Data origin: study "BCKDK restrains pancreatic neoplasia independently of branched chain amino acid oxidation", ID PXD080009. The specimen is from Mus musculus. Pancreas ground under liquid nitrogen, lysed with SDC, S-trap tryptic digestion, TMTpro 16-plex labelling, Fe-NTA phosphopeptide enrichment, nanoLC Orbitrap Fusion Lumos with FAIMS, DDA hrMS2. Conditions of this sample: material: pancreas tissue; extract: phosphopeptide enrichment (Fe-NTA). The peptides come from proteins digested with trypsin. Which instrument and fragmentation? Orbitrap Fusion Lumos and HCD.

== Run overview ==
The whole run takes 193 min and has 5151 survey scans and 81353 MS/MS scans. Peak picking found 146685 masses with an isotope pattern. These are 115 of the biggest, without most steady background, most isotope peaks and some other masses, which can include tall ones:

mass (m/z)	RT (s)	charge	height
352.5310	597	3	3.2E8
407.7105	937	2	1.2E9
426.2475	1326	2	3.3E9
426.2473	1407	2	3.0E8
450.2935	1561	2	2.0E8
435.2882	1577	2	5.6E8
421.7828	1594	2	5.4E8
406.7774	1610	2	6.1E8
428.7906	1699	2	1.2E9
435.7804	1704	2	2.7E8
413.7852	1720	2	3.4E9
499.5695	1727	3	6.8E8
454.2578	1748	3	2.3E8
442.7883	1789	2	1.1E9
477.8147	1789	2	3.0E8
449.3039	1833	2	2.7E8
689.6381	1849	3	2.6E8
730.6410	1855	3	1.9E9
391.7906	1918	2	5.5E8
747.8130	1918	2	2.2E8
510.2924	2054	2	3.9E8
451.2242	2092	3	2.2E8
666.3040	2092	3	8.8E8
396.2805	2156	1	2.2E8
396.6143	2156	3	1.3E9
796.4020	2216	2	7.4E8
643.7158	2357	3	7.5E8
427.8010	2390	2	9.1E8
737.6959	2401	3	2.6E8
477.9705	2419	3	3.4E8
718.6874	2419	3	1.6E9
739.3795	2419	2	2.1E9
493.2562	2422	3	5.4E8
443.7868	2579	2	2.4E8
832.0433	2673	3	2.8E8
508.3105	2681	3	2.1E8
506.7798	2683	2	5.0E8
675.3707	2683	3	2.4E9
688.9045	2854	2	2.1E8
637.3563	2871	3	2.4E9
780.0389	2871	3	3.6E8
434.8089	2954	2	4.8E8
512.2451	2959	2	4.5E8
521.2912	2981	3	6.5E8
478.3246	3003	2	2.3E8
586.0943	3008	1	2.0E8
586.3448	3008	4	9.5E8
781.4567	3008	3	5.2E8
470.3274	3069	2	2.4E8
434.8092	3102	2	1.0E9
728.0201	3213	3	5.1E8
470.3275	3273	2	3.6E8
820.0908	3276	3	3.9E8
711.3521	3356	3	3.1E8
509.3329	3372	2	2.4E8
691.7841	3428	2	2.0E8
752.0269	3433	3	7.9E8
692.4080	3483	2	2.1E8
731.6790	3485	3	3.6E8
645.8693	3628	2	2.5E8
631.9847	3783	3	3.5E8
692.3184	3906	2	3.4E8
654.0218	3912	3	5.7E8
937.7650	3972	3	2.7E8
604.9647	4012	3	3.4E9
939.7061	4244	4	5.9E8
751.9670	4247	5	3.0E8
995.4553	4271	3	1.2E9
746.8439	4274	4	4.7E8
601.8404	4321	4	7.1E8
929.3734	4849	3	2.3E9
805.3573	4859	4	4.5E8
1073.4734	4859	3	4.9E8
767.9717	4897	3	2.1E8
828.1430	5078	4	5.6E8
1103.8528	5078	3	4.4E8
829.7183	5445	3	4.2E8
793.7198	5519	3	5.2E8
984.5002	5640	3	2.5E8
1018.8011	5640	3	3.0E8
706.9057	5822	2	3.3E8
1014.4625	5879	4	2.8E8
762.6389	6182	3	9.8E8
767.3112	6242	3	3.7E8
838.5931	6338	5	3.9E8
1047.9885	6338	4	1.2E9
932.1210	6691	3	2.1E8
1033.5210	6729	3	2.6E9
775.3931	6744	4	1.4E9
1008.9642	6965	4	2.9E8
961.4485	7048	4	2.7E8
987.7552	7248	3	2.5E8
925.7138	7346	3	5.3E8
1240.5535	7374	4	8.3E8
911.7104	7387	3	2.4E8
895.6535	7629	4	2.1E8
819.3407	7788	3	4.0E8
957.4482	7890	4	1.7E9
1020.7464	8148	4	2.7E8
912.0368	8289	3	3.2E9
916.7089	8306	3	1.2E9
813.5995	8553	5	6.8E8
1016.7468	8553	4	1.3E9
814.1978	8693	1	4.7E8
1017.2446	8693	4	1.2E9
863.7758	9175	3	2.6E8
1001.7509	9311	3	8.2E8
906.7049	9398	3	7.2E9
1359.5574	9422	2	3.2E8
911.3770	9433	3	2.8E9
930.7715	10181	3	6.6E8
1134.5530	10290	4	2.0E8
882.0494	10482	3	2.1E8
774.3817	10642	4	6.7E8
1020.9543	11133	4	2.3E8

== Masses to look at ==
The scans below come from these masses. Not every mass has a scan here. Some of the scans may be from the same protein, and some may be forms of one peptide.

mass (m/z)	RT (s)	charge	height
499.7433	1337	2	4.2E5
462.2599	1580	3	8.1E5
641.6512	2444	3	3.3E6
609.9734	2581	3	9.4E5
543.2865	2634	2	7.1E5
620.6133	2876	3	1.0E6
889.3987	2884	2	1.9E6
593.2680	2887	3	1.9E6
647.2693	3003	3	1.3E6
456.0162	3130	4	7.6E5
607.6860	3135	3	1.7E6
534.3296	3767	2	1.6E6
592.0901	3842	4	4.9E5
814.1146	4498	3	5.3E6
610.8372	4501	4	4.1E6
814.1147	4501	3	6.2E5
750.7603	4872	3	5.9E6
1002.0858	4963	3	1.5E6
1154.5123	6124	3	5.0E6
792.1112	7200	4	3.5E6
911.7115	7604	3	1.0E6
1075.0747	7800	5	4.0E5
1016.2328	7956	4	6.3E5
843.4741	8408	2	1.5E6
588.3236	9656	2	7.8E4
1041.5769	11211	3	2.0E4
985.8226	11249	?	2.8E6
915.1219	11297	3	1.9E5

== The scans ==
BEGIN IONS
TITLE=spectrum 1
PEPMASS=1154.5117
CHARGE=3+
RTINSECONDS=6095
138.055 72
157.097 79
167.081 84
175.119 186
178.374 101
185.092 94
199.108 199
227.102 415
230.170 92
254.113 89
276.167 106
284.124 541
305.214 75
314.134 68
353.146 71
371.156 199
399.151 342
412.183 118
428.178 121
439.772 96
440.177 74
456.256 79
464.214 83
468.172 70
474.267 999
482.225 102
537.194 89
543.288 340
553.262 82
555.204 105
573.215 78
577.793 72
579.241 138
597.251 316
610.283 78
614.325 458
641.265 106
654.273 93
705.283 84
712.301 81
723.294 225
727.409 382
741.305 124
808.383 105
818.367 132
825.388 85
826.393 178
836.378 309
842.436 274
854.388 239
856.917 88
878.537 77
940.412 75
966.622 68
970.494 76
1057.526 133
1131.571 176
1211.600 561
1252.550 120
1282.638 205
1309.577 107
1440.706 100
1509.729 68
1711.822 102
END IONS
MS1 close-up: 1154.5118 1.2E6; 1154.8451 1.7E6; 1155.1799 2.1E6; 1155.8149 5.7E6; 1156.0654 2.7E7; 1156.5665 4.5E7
ID: [Acetyl]-ALPEGPTDGSLPEGDSSPSSGTAGPSQDLAS[Phospho]PTTR
Chance of being right: 90%
Protein: Calcium binding protein 2 (Cabp2, G5E8W3)
Matched peaks:
175.119 y1
276.167 y2
474.267 y4
641.265 y5
712.301 y6
825.388 y7
940.412 y8
1252.550 y11
1309.577 y12
456.256 y4-18
543.288 y5-98
614.325 y6-98
727.409 y7-98
842.436 y8-98
970.494 y9-98
1057.526 y10-98
577.793 y11-98^2+
1211.600 y12-98
1282.638 y13-98
1440.706 y15-98
1711.822 y18-98
157.097 int(SP-28)
167.081 int(SP-18)
185.092 int(SP)
199.108 int(PT)
227.102 int(PE)
284.124 int(PEG)
314.134 int(PTD)
371.156 int(GPTD)
399.151 int(PEGD)
428.178 int(PSQD)
482.225 int(PEGPT)
573.215 int(PEGDSS)
597.251 int(PEGPTD)

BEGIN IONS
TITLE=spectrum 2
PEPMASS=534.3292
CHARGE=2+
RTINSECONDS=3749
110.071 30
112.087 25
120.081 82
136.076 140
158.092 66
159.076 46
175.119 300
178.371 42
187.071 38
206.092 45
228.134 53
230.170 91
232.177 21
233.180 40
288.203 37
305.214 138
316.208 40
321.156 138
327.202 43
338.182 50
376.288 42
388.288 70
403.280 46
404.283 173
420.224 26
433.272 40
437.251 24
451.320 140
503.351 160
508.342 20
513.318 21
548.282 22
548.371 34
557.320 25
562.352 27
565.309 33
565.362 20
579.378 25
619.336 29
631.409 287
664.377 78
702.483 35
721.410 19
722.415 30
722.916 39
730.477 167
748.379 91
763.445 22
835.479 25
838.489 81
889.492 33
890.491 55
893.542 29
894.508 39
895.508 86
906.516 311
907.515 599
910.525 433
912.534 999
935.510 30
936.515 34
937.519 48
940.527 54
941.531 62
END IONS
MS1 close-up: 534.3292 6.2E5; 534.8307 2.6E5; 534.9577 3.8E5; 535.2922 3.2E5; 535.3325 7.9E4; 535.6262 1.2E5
ID: [TMTpro]-VVGAVYR
Chance of being right: 98%
Protein: Multidrug resistance-associated protein 1 (Abcc1, O35379)
Matched peaks:
175.119 y1
338.182 y2
437.251 y3
565.309 y5
664.377 y6
404.283 b1
503.351 b2
631.409 b4
730.477 b5
893.542 b6
158.092 y1-17
321.156 y2-17
420.224 y3-17
548.282 y5-17
376.288 a1
702.483 a5
228.134 int(VGA)
327.202 int(VGAV)
112.087 imm R-17
136.076 imm Y
305.214 intact tag

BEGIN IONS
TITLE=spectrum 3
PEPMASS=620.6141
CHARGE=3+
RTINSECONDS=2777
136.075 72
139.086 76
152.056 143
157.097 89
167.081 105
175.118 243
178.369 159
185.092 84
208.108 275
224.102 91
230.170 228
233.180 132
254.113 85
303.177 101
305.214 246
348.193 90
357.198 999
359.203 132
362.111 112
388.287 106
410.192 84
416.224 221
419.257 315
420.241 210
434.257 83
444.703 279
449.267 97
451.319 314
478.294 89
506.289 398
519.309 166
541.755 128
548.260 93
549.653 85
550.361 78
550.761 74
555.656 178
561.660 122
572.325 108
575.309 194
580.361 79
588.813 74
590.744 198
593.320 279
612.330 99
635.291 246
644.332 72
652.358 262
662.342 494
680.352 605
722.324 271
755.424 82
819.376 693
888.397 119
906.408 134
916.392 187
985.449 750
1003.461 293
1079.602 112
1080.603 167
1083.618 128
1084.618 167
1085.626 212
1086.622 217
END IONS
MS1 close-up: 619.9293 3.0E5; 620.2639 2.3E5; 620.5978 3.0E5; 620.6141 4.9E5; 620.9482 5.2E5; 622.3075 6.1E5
ID: [TMTpro]-NSSSPPS[Phospho]PSSMNQR
Chance of being right: 95%
Could also be: [TMTpro]-NSSS[Phospho]PPSPSSMNQR (5%)
The peaks do not settle the modification site.
Protein: Interferon regulatory factor 2-binding protein 2 (Irf2bp2, E9Q1P8)
Matched peaks for the leading candidate:
175.118 y1
303.177 y2
548.260 y4
635.291 y5
722.324 y6
819.376 y7
410.192 y7^2+
590.744 y10^2+
419.257 b1
506.289 b2
593.320 b3
680.352 b4
888.397 y8-98
444.703 y8-98^2+
985.449 y9-98
541.755 y10-98^2+
575.309 b3-18
662.342 b4-18
478.294 a2
652.358 a4
157.097 int(SP-28)
167.081 int(SP-18)
185.092 int(SP)
362.111 int(PPS[Phospho])
305.214 intact tag

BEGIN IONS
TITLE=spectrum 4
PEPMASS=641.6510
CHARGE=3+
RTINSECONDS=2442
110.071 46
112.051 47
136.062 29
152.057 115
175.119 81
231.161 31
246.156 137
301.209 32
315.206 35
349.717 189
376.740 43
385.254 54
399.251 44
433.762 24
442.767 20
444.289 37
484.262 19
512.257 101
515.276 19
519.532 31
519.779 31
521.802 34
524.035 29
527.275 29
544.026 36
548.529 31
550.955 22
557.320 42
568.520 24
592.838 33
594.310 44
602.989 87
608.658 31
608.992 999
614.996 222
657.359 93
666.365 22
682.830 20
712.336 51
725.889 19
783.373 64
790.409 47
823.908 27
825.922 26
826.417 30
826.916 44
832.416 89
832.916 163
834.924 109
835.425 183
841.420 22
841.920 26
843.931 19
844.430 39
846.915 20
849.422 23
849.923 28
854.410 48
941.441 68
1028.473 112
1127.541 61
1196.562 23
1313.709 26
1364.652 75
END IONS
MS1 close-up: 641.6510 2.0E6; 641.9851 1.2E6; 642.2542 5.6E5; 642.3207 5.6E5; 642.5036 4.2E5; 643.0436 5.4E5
ID: [TMTpro]-RPAS[Phospho]VSSAAAEHEAR
Chance of being right: 99%
Protein: Interferon regulatory factor 2-binding protein 2 (Irf2bp2, E9Q1P8)
Matched peaks:
175.119 y1
246.156 y2
512.257 y4
712.336 y6
783.373 y7
854.410 y8
941.441 y9
1028.473 y10
1127.541 y11
231.161 b1^2+
315.206 b3^2+
1196.562 y12-98
1364.652 y14-98
682.830 y14-98^2+
349.717 b4-98^2+
399.251 b5-98^2+
442.767 b6-98^2+
521.802 b8-98^2+
557.320 b9-98^2+
592.838 b10-98^2+
1313.709 b11-98
657.359 b11-98^2+
725.889 b12-98^2+
790.409 b13-98^2+
825.922 b14-98^2+
608.992 precursor-98^3+
110.071 imm H
826.417 b14-98^2+ iso1
826.916 b14-98^2+ iso2

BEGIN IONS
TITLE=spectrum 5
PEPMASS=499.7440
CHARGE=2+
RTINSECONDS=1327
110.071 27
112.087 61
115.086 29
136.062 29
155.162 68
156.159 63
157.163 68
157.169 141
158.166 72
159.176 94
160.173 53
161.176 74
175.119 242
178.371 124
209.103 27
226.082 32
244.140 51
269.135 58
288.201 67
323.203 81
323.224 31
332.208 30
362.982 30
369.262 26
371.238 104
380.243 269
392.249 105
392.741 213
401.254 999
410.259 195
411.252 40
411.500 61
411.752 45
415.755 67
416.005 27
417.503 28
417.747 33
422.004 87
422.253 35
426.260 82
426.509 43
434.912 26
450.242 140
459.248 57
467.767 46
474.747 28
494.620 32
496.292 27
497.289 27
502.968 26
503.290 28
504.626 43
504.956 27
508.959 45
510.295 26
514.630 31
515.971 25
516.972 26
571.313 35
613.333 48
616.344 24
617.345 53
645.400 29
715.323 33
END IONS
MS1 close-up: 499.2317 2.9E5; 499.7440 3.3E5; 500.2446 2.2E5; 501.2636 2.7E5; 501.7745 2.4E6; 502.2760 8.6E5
ID: unassigned

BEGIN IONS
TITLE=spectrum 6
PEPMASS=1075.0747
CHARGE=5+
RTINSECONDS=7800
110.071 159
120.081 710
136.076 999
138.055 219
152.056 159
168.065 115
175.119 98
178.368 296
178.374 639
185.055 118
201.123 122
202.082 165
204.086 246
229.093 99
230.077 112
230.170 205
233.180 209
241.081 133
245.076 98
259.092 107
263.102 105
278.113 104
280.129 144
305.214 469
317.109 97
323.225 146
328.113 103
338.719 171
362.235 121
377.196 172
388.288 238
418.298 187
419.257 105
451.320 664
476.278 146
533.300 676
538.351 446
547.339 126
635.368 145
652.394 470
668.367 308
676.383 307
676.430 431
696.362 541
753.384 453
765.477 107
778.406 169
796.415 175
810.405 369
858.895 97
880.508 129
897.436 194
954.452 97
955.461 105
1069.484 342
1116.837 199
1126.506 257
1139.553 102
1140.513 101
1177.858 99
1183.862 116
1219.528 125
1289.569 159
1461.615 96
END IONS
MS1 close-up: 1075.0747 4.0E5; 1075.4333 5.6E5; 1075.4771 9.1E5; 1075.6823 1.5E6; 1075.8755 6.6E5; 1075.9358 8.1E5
ID: [TMTpro]-IEEPVS[Phospho]MEMDNHLSDK[TMTpro]DESC[Carbamidomethyl]YDNAEAAFSDDEEDLNSK[TMTpro]
Chance of being right: 25%
Could also be: [TMTpro]-IEEPVSMEMDNHLS[Phospho]DK[TMTpro]DESC[Carbamidomethyl]YDNAEAAFSDDEEDLNSK[TMTpro] (10%); [TMTpro]-IEEPVSMEMDNHLSDK[TMTpro]DES[Phospho]C[Carbamidomethyl]YDNAEAAFSDDEEDLNSK[TMTpro] (10%); [TMTpro]-IEEPVSMEMDNHLSDK[TMTpro]DESC[Carbamidomethyl]YDNAEAAFS[Phospho]DDEEDLNSK[TMTpro] (10%)
The peaks do not settle the modification site.
Protein: Integrator complex subunit 3 (Ints3, Q7TPD0), if the peptide is right
Matched peaks for the leading candidate:
451.320 y1
538.351 y2
652.394 y3
765.477 y4
880.508 y5
418.298 b1
547.339 b2
676.383 b3
635.368 y3-17
110.071 imm H
120.081 imm F
136.076 imm Y
305.214 intact tag

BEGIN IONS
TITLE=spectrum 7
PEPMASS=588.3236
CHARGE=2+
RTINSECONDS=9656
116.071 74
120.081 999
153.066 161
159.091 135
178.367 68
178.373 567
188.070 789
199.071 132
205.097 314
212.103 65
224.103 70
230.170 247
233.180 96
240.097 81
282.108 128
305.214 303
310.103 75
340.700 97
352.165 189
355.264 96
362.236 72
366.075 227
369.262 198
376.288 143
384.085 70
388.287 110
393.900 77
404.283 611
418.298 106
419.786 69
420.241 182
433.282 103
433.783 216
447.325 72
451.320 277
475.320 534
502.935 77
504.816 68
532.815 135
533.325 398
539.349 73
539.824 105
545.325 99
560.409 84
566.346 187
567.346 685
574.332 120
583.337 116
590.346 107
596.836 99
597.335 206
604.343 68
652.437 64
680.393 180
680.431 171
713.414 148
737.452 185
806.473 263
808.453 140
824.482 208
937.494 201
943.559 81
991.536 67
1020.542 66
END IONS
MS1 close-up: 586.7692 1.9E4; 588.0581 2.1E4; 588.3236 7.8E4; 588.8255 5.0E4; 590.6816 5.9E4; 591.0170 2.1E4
ID: [TMTpro]-VYIGSFW
Chance of being right: 99%
Protein: EH domain-containing protein 2 (Ehd2, Q8BH64) (or a close relative)
Matched peaks:
205.097 y1
352.165 y2
404.283 b1
567.346 b2
680.431 b3
737.452 b4
824.482 b5
806.473 b5-18
376.288 a1
539.349 a2
652.437 a3
120.081 imm F
159.091 imm W
305.214 intact tag

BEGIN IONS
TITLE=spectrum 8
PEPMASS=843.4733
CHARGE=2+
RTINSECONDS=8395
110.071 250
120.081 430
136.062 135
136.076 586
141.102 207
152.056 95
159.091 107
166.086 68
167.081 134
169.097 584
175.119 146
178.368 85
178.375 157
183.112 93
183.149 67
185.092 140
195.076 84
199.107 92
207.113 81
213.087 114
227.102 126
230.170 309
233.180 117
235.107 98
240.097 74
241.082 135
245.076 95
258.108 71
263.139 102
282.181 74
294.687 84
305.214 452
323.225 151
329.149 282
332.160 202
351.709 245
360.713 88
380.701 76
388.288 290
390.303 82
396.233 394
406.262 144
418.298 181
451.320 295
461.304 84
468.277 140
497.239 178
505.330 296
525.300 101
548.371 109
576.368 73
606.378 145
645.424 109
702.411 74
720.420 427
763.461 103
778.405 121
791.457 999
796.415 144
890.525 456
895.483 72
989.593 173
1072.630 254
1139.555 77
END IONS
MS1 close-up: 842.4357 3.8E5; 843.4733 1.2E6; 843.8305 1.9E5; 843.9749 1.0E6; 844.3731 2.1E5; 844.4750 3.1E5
ID: [TMTpro]-TVTNAVVTVPAYF
Chance of being right: 99%
Protein: Heat shock cognate 71 kDa protein (Hspa8, P63017)
Matched peaks:
166.086 y1
329.149 y2
497.239 y4
796.415 y7
895.483 y8
406.262 b1
505.330 b2
606.378 b3
720.420 b4
791.457 b5
890.525 b6
989.593 b7
778.405 y7-18
702.411 b4-18
1072.630 b8-18
763.461 a5
141.102 int(PA-28)
169.097 int(PA)
207.113 int(AY-28)
235.107 int(AY)
332.160 int(PAY)
120.081 imm F
136.076 imm Y
305.214 intact tag

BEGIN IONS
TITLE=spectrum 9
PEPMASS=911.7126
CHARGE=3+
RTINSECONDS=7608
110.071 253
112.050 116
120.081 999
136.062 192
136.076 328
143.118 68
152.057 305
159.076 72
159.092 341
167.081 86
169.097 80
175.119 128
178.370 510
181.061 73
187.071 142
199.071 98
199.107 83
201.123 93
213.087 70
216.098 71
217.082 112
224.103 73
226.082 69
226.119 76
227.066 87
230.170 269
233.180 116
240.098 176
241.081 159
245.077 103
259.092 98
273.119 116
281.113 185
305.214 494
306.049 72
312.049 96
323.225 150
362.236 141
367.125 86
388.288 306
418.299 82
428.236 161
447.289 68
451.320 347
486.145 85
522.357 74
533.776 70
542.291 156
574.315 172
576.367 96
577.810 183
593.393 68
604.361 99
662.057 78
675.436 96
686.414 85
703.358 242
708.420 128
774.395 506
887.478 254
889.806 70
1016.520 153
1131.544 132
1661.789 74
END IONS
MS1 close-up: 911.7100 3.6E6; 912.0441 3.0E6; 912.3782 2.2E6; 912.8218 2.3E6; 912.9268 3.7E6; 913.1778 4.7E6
ID: [TMTpro]-GPDEAIEDGEEGS[Phospho]EDDAEWVVT
Chance of being right: 90%
Protein: EH domain-containing protein 2 (Ehd2, Q8BH64)
Matched peaks:
362.236 b1
574.315 b3
703.358 b4
774.395 b5
887.478 b6
1016.520 b7
1131.544 b8
201.123 y2-18
159.092 imm W
305.214 intact tag

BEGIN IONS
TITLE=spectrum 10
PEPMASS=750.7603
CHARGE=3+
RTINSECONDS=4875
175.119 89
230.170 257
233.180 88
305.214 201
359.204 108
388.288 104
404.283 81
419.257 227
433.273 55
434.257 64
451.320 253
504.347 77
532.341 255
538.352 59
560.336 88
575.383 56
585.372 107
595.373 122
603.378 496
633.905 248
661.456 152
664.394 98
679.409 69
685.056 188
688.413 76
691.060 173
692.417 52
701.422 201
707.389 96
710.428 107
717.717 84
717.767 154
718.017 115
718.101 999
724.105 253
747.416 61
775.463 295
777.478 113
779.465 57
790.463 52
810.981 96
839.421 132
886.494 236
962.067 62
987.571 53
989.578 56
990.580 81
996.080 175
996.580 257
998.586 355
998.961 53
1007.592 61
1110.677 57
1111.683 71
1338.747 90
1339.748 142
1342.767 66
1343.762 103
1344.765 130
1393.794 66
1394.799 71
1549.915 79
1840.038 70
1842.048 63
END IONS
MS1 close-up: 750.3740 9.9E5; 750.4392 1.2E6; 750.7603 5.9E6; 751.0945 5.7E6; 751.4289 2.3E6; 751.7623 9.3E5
ID: [TMTpro]-NLAPADGK[TMTpro]LS[Phospho]GSK[TMTpro]
Chance of being right: 99%
Protein: EH domain-containing protein 2 (Ehd2, Q8BH64)
Matched peaks:
451.320 y1
538.352 y2
595.373 y3
419.257 b1
532.341 b2
603.378 b3
886.494 b6
688.413 b8^2+
664.394 y4-98
777.478 y5-98
633.905 y7-98^2+
1549.915 y10-98
775.463 y10-98^2+
810.981 y11-98^2+
585.372 b3-18
679.409 b8-18^2+
779.465 b10-98^2+
504.347 a2
575.383 a3
718.101 precursor-98^3+
305.214 intact tag

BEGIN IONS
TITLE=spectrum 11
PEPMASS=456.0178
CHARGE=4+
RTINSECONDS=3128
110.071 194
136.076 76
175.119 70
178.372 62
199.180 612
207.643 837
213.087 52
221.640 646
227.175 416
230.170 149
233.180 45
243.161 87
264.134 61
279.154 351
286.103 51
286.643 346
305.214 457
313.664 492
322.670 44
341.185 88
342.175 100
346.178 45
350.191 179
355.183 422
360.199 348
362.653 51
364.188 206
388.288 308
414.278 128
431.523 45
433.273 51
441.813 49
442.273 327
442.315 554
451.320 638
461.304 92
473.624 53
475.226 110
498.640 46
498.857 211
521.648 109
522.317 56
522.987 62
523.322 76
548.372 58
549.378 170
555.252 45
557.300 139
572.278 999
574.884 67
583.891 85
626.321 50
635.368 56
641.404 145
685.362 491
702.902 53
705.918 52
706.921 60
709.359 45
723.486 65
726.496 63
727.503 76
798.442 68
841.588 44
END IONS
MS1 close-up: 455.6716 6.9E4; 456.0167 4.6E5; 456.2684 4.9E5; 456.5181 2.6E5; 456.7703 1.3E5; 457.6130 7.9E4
ID: [TMTpro]-HDS[Phospho]TLK[TMTpro]K[TMTpro]
Chance of being right: 98%
Protein: Monocarboxylate transporter 2 (Slc16a7, O70451)
Matched peaks:
451.320 y1
442.315 y2^2+
498.857 y3^2+
549.378 y4^2+
442.273 b1
221.640 b1^2+
557.300 b2
279.154 b2^2+
362.653 b3^2+
583.891 y5-98^2+
641.404 y6-98^2+
626.321 b3-98
313.664 b3-98^2+
364.188 b4-98^2+
414.278 a1
431.523 precursor-98^4+
110.071 imm H
305.214 intact tag

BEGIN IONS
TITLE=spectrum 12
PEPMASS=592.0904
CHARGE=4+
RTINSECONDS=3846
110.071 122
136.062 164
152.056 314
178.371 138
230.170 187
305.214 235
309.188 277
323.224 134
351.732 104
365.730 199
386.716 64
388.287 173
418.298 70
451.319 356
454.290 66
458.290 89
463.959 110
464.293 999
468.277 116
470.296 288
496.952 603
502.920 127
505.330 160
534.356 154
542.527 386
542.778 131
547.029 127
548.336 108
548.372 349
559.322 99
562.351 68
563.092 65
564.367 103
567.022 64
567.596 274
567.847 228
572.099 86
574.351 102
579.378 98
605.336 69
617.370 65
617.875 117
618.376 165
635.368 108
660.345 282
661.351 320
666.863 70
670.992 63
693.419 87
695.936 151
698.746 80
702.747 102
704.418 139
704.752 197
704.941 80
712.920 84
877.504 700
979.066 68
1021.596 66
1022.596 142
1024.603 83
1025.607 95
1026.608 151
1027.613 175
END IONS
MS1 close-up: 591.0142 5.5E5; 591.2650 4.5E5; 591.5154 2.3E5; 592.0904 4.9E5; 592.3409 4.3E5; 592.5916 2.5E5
ID: [TMTpro]-RSS[Phospho]IIK[TMTpro]DPSNQK[TMTpro]
Chance of being right: 70%
Could also be: [TMTpro]-RS[Phospho]SIIK[TMTpro]DPSNQK[TMTpro] (30%)
The peaks do not settle the modification site.
Protein: Inactive phospholipase C-like protein 1 (Plcl1, Q3USB7)
Matched peaks for the leading candidate:
451.319 y1
579.378 y2
693.419 y3
877.504 y5
712.920 y7^2+
496.952 b7^3+
562.351 y2-17
617.370 b3-98
309.188 b3-98^2+
365.730 b4-98^2+
695.936 b7-98^2+
567.596 precursor-98^4+
305.214 intact tag
567.847 precursor-98^4+ iso1

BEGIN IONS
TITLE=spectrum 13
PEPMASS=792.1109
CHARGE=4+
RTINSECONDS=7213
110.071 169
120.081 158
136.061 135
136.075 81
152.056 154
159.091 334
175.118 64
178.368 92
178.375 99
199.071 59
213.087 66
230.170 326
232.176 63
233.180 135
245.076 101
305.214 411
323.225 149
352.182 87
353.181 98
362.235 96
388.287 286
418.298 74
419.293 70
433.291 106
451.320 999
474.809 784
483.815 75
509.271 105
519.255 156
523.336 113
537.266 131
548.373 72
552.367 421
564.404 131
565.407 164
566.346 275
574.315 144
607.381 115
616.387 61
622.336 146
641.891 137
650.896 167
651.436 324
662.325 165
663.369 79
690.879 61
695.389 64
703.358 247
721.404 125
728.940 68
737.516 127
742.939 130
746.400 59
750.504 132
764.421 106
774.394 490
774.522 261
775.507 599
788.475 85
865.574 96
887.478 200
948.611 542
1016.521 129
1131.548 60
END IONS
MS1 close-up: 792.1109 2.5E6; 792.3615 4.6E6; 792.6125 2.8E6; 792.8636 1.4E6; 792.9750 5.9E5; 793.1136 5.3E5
Compared with scan 9, the neutral mass is about 432.30 Da heavier. The peaks in common include that scan's b1, b3, b4, b5, b6, b7 and b8.
ID: [TMTpro]-GPDEAIEDGEEGS[Phospho]EDDAEWVVTK[TMTpro]
Chance of being right: 99%
Protein: EH domain-containing protein 2 (Ehd2, Q8BH64)
Matched peaks:
451.320 y1
552.367 y2
651.436 y3
750.504 y4
362.235 b1
574.315 b3
703.358 b4
774.394 b5
887.478 b6
1016.521 b7
1131.548 b8
746.400 a5
159.091 imm W
305.214 intact tag

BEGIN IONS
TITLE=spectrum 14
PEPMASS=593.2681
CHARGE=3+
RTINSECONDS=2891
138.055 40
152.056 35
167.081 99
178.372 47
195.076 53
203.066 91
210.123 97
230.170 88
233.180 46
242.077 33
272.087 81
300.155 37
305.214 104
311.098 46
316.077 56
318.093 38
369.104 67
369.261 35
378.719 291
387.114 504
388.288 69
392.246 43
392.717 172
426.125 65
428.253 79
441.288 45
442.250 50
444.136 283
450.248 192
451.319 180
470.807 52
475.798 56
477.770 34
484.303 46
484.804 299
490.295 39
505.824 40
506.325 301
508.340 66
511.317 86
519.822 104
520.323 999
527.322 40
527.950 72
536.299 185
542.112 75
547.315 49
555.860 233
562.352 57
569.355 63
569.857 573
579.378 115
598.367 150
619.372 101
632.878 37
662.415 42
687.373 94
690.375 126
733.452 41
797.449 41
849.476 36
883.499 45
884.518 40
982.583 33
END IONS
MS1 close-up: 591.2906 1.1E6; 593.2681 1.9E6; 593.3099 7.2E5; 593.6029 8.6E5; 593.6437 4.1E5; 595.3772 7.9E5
ID: [TMTpro]-K[TMTpro]GSSAVGS[Phospho]DS[Phospho]D
Chance of being right: 99%
Protein: Integrator complex subunit 3 (Ints3, Q7TPD0)
Matched peaks:
369.261 b1^2+
441.288 b3^2+
484.804 b4^2+
520.323 b5^2+
569.857 b6^2+
598.367 b7^2+
203.066 y2-98
318.093 y3-98
542.112 y5-98
475.798 b4-18^2+
511.317 b5-18^2+
632.878 b8-98^2+
305.214 intact tag

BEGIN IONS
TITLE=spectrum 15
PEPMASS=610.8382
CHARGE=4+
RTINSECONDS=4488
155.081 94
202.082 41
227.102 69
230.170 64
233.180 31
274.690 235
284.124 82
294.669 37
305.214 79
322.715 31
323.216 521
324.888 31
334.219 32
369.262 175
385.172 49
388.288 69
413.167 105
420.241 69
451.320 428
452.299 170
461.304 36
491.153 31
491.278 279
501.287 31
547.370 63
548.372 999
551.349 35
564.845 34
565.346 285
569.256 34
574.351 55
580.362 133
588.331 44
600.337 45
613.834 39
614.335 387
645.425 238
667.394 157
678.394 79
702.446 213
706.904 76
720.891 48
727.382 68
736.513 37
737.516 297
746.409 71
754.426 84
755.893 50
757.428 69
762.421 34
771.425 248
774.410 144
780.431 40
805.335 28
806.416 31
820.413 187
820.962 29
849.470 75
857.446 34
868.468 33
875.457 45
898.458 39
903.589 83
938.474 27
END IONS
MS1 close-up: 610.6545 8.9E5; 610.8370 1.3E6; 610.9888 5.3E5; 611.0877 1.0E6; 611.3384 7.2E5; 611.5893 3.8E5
ID: [TMTpro]-K[TMTpro]PS[Phospho]PEPEGEVGPPK[TMTpro]
Chance of being right: 99%
Protein: Interferon regulatory factor 2-binding protein 2 (Irf2bp2, E9Q1P8)
Matched peaks:
451.320 y1
548.372 y2
274.690 y2^2+
645.425 y3
323.216 y3^2+
702.446 y4
737.516 b1
369.262 b1^2+
501.287 b3^2+
614.335 b5^2+
727.382 b7^2+
755.893 b8^2+
820.413 b9^2+
898.458 b11^2+
903.589 b3-98
452.299 b3-98^2+
565.346 b5-98^2+
678.394 b7-98^2+
706.904 b8-98^2+
771.425 b9-98^2+
820.962 b10-98^2+
849.470 b11-98^2+
938.474 b12-17^2+
155.081 int(GP)
227.102 int(PE)
284.124 int(PEG)
413.167 int(EPEG)
491.153 int(PS[Phospho]PE)
569.256 int(PEGEVG)
305.214 intact tag
Probable co-eluting peptide: [TMTpro]-DAPWTSNSSEK[TMTpro], 3+, precursor 610.65. Ions: b2 491.278, y2 580.362, b3 588.331, y3 667.394, y4 754.426, b4 774.410, y5 868.468, b5 875.457

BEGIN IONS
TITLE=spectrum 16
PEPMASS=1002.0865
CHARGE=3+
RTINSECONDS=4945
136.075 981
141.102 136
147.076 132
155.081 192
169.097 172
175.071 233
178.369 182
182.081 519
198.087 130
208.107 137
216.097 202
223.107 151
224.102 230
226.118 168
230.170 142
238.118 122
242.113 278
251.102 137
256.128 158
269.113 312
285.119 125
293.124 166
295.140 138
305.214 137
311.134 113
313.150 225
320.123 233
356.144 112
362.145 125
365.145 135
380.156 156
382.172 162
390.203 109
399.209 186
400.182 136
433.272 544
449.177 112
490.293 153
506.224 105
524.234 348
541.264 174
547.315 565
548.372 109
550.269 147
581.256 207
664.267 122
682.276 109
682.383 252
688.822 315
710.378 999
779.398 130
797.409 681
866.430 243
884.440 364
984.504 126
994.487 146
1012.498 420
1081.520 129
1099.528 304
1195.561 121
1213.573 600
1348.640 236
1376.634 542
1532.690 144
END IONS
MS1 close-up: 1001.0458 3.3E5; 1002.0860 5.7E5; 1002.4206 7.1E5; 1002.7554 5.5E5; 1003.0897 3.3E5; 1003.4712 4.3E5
ID: [TMTpro]-QGGYSSQSNYSS[Phospho]PGSSQSYSGPASSY
Chance of being right: 65%
Could also be: [TMTpro]-QGGYSSQSNYS[Phospho]SPGSSQSYSGPASSY (10%); [TMTpro]-QGGYSSQSNYSSPGSSQS[Phospho]YSGPASSY (5%); [TMTpro]-QGGYSSQSNYSSPGSS[Phospho]QSYSGPASSY (5%)
The peaks do not settle the modification site.
Protein: Interleukin enhancer-binding factor 3 (Ilf3, Q9Z1X4)
Matched peaks for the leading candidate:
182.081 y1
269.113 y2
356.144 y3
524.234 y5
581.256 y6
433.272 b1
490.293 b2
547.315 b3
710.378 b4
797.409 b5
884.440 b6
1012.498 b7
1099.528 b8
1213.573 b9
1376.634 b10
251.102 y2-18
506.224 y5-18
779.398 b5-18
866.430 b6-18
994.487 b7-18
1081.520 b8-18
1195.561 b9-18
1532.690 b12-98
682.383 a4
984.504 a7
1348.640 a10
141.102 int(PA-28)
147.076 int(SS-28)
155.081 int(PG)
169.097 int(PA)
175.071 int(SS)
198.087 int(SQ-18)
216.097 int(SQ)
224.102 int(PGS-18)
226.118 int(GPA)
238.118 int(PAS-18)
242.113 int(PGS)
256.128 int(PAS)
313.150 int(SGPA)
365.145 int(SNY)
136.075 imm Y
305.214 intact tag

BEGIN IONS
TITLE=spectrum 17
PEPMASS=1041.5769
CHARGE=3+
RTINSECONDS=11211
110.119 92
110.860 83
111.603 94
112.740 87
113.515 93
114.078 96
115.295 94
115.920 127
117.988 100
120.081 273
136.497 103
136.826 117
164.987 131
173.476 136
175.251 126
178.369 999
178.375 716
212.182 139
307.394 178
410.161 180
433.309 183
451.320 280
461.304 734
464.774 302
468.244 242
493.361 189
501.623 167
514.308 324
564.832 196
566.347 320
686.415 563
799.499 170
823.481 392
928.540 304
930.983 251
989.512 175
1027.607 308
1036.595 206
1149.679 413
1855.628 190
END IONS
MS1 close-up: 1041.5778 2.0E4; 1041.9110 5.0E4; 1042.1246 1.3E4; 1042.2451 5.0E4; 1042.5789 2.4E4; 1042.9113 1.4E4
ID: [TMTpro]-GVPQIEVTFDIDANGILNVSAVDK[TMTpro]
Chance of being right: 90%
Protein: Heat shock cognate 71 kDa protein (Hspa8, P63017)
Matched peaks:
451.320 y1
566.347 y2
823.481 y5
1036.595 y7
1149.679 y8
461.304 b2
686.415 b4
799.499 b5
928.540 b6
1027.607 b7
433.309 a2
468.244 int(PQIE)
120.081 imm F

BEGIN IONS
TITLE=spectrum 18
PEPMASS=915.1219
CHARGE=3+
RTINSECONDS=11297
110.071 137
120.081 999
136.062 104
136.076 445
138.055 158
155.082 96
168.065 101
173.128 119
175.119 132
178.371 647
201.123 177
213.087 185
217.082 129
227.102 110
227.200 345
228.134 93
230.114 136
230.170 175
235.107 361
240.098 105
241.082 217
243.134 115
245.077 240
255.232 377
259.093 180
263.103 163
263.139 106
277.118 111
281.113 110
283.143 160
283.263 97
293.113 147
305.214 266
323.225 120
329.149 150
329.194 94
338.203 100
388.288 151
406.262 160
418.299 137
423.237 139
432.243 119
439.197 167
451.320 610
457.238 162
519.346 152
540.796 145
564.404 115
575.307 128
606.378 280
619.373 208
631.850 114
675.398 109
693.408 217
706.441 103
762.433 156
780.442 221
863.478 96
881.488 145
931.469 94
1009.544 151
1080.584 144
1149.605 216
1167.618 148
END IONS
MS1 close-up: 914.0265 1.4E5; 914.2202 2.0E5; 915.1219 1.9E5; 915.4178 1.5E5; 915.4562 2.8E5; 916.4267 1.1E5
ID: [TMTpro]-TLSSSTQASIEIDSLYEGIDFY
Chance of being right: 90%
Protein: Heat shock cognate 71 kDa protein (Hspa8, P63017)
Matched peaks:
329.149 y2
406.262 b1
519.346 b2
606.378 b3
693.408 b4
780.442 b5
881.488 b6
1009.544 b7
1080.584 b8
1167.618 b9
675.398 b4-18
762.433 b5-18
863.478 b6-18
1149.605 b9-18
120.081 imm F
136.076 imm Y
305.214 intact tag

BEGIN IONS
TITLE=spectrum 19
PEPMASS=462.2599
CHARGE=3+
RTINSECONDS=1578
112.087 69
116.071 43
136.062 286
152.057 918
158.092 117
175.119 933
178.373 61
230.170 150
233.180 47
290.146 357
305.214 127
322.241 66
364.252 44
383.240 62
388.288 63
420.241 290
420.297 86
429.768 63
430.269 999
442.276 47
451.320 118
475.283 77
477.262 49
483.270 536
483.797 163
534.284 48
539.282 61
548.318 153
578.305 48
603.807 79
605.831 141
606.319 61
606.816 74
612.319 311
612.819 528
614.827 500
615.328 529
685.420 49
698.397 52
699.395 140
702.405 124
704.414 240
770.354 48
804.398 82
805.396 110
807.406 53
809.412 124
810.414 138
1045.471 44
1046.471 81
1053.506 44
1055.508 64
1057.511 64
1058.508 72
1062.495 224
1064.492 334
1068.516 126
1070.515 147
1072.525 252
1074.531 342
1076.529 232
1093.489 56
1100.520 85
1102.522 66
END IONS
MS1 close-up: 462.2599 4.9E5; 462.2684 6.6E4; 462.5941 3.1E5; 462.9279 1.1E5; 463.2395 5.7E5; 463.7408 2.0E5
ID: [TMTpro]-DGGK[TMTpro]EDR
Chance of being right: 99%
Protein: High mobility group nucleosome-binding domain-containing protein 5 (Hmgn5, Q9JL35)
Matched peaks:
175.119 y1
290.146 y2
483.270 y6^2+
420.241 b1
477.262 b2
534.284 b3
483.797 b4^2+
548.318 b5^2+
605.831 b6^2+
158.092 y1-17
475.283 b4-17^2+
112.087 imm R-17
305.214 intact tag

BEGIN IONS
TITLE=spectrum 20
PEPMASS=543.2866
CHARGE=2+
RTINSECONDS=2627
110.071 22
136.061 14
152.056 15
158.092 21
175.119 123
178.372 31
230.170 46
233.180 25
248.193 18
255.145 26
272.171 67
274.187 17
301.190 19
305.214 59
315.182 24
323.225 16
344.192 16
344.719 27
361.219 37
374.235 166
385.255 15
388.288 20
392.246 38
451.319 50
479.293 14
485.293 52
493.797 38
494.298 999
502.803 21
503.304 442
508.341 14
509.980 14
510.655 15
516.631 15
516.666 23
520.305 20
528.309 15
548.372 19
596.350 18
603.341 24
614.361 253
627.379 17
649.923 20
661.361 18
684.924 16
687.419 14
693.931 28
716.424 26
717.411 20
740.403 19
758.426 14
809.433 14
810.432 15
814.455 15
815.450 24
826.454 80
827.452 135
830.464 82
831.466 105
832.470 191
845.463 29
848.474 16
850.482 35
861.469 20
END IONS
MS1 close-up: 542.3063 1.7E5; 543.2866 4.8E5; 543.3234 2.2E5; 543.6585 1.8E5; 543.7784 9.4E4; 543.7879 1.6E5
ID: [TMTpro]-S[Phospho]PGVSVR
Chance of being right: 99%
Protein: Transcription factor Ovo-like 2 (Ovol2, Q8CIV7)
Matched peaks:
175.119 y1
274.187 y2
361.219 y3
614.361 y6
158.092 y1-17
344.192 y3-17
596.350 y6-18
528.309 b3-98
627.379 b4-98
494.298 precursor-98^2+
305.214 intact tag

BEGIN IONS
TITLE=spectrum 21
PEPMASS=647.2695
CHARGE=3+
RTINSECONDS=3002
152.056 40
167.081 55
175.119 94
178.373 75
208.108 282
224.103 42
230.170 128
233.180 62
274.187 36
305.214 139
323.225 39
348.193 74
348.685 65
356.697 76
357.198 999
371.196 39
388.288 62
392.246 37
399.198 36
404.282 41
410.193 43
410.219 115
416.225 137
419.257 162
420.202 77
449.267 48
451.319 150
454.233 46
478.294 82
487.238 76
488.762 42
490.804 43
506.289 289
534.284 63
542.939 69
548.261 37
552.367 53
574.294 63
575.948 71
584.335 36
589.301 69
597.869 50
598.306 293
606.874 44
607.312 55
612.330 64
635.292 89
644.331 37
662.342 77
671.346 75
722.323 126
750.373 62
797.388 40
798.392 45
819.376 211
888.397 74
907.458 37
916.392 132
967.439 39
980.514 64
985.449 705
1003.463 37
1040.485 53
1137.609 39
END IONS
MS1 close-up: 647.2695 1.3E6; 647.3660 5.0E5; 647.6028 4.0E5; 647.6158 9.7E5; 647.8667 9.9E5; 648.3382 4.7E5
Against scan 3, the neutral mass is about 79.97 Da heavier. The peaks in common include scan 3's b1, b2, y1, y4, y5, y6, y7 and y7^2+.
ID: [TMTpro]-NSSS[Phospho]PPS[Phospho]PSSMNQR
Chance of being right: 70%
Could also be: [TMTpro]-NSS[Phospho]SPPS[Phospho]PSSMNQR (30%)
The peaks do not settle the modification site.
Protein: Interferon regulatory factor 2-binding protein 2 (Irf2bp2, E9Q1P8)
Matched peaks for the leading candidate:
175.119 y1
548.261 y4
635.292 y5
722.323 y6
819.376 y7
410.193 y7^2+
419.257 b1
506.289 b2
888.397 y8-98
985.449 y9-98
662.342 b4-98
478.294 a2
305.214 intact tag

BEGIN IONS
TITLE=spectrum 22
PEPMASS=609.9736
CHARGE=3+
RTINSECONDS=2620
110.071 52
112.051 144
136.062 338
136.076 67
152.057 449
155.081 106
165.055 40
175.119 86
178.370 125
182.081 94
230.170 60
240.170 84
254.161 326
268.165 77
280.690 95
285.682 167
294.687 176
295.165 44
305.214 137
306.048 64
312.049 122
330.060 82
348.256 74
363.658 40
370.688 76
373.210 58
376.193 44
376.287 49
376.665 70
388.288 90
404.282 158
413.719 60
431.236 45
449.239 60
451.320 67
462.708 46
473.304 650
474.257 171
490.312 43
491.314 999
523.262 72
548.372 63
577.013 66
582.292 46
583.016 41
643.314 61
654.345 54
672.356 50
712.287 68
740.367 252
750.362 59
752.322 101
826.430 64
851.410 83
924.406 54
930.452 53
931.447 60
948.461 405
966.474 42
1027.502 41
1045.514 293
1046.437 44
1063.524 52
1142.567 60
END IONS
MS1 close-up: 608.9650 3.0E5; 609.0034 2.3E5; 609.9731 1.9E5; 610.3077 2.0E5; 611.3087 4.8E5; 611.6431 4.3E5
ID: [TMTpro]-VSPPPPTAS[Phospho]PHSNR
Chance of being right: 98%
Protein: Interferon regulatory factor 2-binding protein 2 (Irf2bp2, E9Q1P8)
Matched peaks:
175.119 y1
376.193 y3
1046.437 y9
404.282 b1
491.314 b2
750.362 y7-98
851.410 y8-98
948.461 y9-98
1045.514 y10-98
523.262 y10-98^2+
1142.567 y11-98
473.304 b2-18
376.287 a1
110.071 imm H
305.214 intact tag

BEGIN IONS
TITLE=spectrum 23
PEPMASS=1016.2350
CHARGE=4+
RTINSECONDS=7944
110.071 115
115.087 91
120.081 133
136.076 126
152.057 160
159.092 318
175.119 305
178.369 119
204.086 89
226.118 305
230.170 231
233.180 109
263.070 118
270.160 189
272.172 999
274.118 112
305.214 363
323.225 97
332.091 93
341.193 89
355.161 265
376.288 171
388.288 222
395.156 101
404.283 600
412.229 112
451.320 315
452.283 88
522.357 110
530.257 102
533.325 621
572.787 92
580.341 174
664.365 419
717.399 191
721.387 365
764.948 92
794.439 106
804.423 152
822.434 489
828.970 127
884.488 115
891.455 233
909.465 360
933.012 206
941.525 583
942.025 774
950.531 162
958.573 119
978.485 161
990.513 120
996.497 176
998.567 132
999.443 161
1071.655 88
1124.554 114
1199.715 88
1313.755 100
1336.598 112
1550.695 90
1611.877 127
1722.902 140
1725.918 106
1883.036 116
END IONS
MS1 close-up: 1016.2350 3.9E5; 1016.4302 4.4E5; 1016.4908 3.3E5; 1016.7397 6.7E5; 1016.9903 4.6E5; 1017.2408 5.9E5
ID: unidentified

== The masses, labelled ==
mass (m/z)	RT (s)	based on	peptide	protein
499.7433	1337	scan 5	unknown	-
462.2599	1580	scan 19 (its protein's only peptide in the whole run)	[TMTpro]-DGGK[TMTpro]EDR	Hmgn5 (rests on one peptide)
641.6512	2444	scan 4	[TMTpro]-RPAS[Phospho]VSSAAAEHEAR	Irf2bp2
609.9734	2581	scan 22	[TMTpro]-VSPPPPTAS[Phospho]PHSNR	Irf2bp2
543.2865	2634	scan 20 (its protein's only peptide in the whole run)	[TMTpro]-S[Phospho]PGVSVR	Ovol2 (rests on one peptide)
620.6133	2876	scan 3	[TMTpro]-NSSSPPS[Phospho]PSSMNQR (site uncertain)	Irf2bp2
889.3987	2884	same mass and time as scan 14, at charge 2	[TMTpro]-K[TMTpro]GSSAVGS[Phospho]DS[Phospho]D	Ints3
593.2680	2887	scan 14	[TMTpro]-K[TMTpro]GSSAVGS[Phospho]DS[Phospho]D	Ints3
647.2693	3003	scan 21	[TMTpro]-NSSS[Phospho]PPS[Phospho]PSSMNQR (site uncertain)	Irf2bp2
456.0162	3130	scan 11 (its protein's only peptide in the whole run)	[TMTpro]-HDS[Phospho]TLK[TMTpro]K[TMTpro]	Slc16a7 (rests on one peptide)
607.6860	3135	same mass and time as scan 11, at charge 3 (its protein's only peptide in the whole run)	[TMTpro]-HDS[Phospho]TLK[TMTpro]K[TMTpro]	Slc16a7 (rests on one peptide)
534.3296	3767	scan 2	[TMTpro]-VVGAVYR	Abcc1
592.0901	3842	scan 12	[TMTpro]-RSS[Phospho]IIK[TMTpro]DPSNQK[TMTpro] (site uncertain)	Plcl1
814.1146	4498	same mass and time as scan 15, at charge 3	[TMTpro]-K[TMTpro]PS[Phospho]PEPEGEVGPPK[TMTpro]	Irf2bp2
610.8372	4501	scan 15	[TMTpro]-K[TMTpro]PS[Phospho]PEPEGEVGPPK[TMTpro]	Irf2bp2
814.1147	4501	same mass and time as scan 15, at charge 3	[TMTpro]-K[TMTpro]PS[Phospho]PEPEGEVGPPK[TMTpro]	Irf2bp2
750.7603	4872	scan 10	[TMTpro]-NLAPADGK[TMTpro]LS[Phospho]GSK[TMTpro]	Ehd2
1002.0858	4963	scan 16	[TMTpro]-QGGYSSQSNYSS[Phospho]PGSSQSYSGPASSY (site uncertain)	Ilf3
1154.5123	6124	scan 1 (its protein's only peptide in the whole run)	[Acetyl]-ALPEGPTDGSLPEGDSSPSSGTAGPSQDLAS[Phospho]PTTR	Cabp2 (rests on one peptide)
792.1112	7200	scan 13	[TMTpro]-GPDEAIEDGEEGS[Phospho]EDDAEWVVTK[TMTpro]	Ehd2
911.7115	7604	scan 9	[TMTpro]-GPDEAIEDGEEGS[Phospho]EDDAEWVVT	Ehd2
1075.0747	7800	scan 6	[TMTpro]-IEEPVS[Phospho]MEMDNHLSDK[TMTpro]DESC[Carbamidomethyl]YDNAEAAFSDDEEDLNSK[TMTpro] (only a guess)	Ints3, if the peptide is right
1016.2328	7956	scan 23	unknown	-
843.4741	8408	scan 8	[TMTpro]-TVTNAVVTVPAYF	Hspa8
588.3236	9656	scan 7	[TMTpro]-VYIGSFW	Ehd2 (or a close relative)
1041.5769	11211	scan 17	[TMTpro]-GVPQIEVTFDIDANGILNVSAVDK[TMTpro]	Hspa8
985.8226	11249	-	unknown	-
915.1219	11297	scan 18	[TMTpro]-TLSSSTQASIEIDSLYEGIDFY	Hspa8

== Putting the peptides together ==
- Scans 3, 4, 15, 21 and 22: 4 peptides of Interferon regulatory factor 2-binding protein 2 (Irf2bp2, E9Q1P8). These scans cover residues 223-237, 341-354, 381-394 and 437-450 of its 570 residues.
- Scans 7, 9, 10 and 13: 4 peptides of EH domain-containing protein 2 (Ehd2, Q8BH64). These scans cover residues 252-258, 426-448 and 459-471 of its 543 residues. 1 of the peptides could also come from a close relative.
- Scans 8, 17 and 18: 3 peptides of Heat shock cognate 71 kDa protein (Hspa8, P63017). These scans cover residues 138-150, 273-294 and 470-493 of its 646 residues.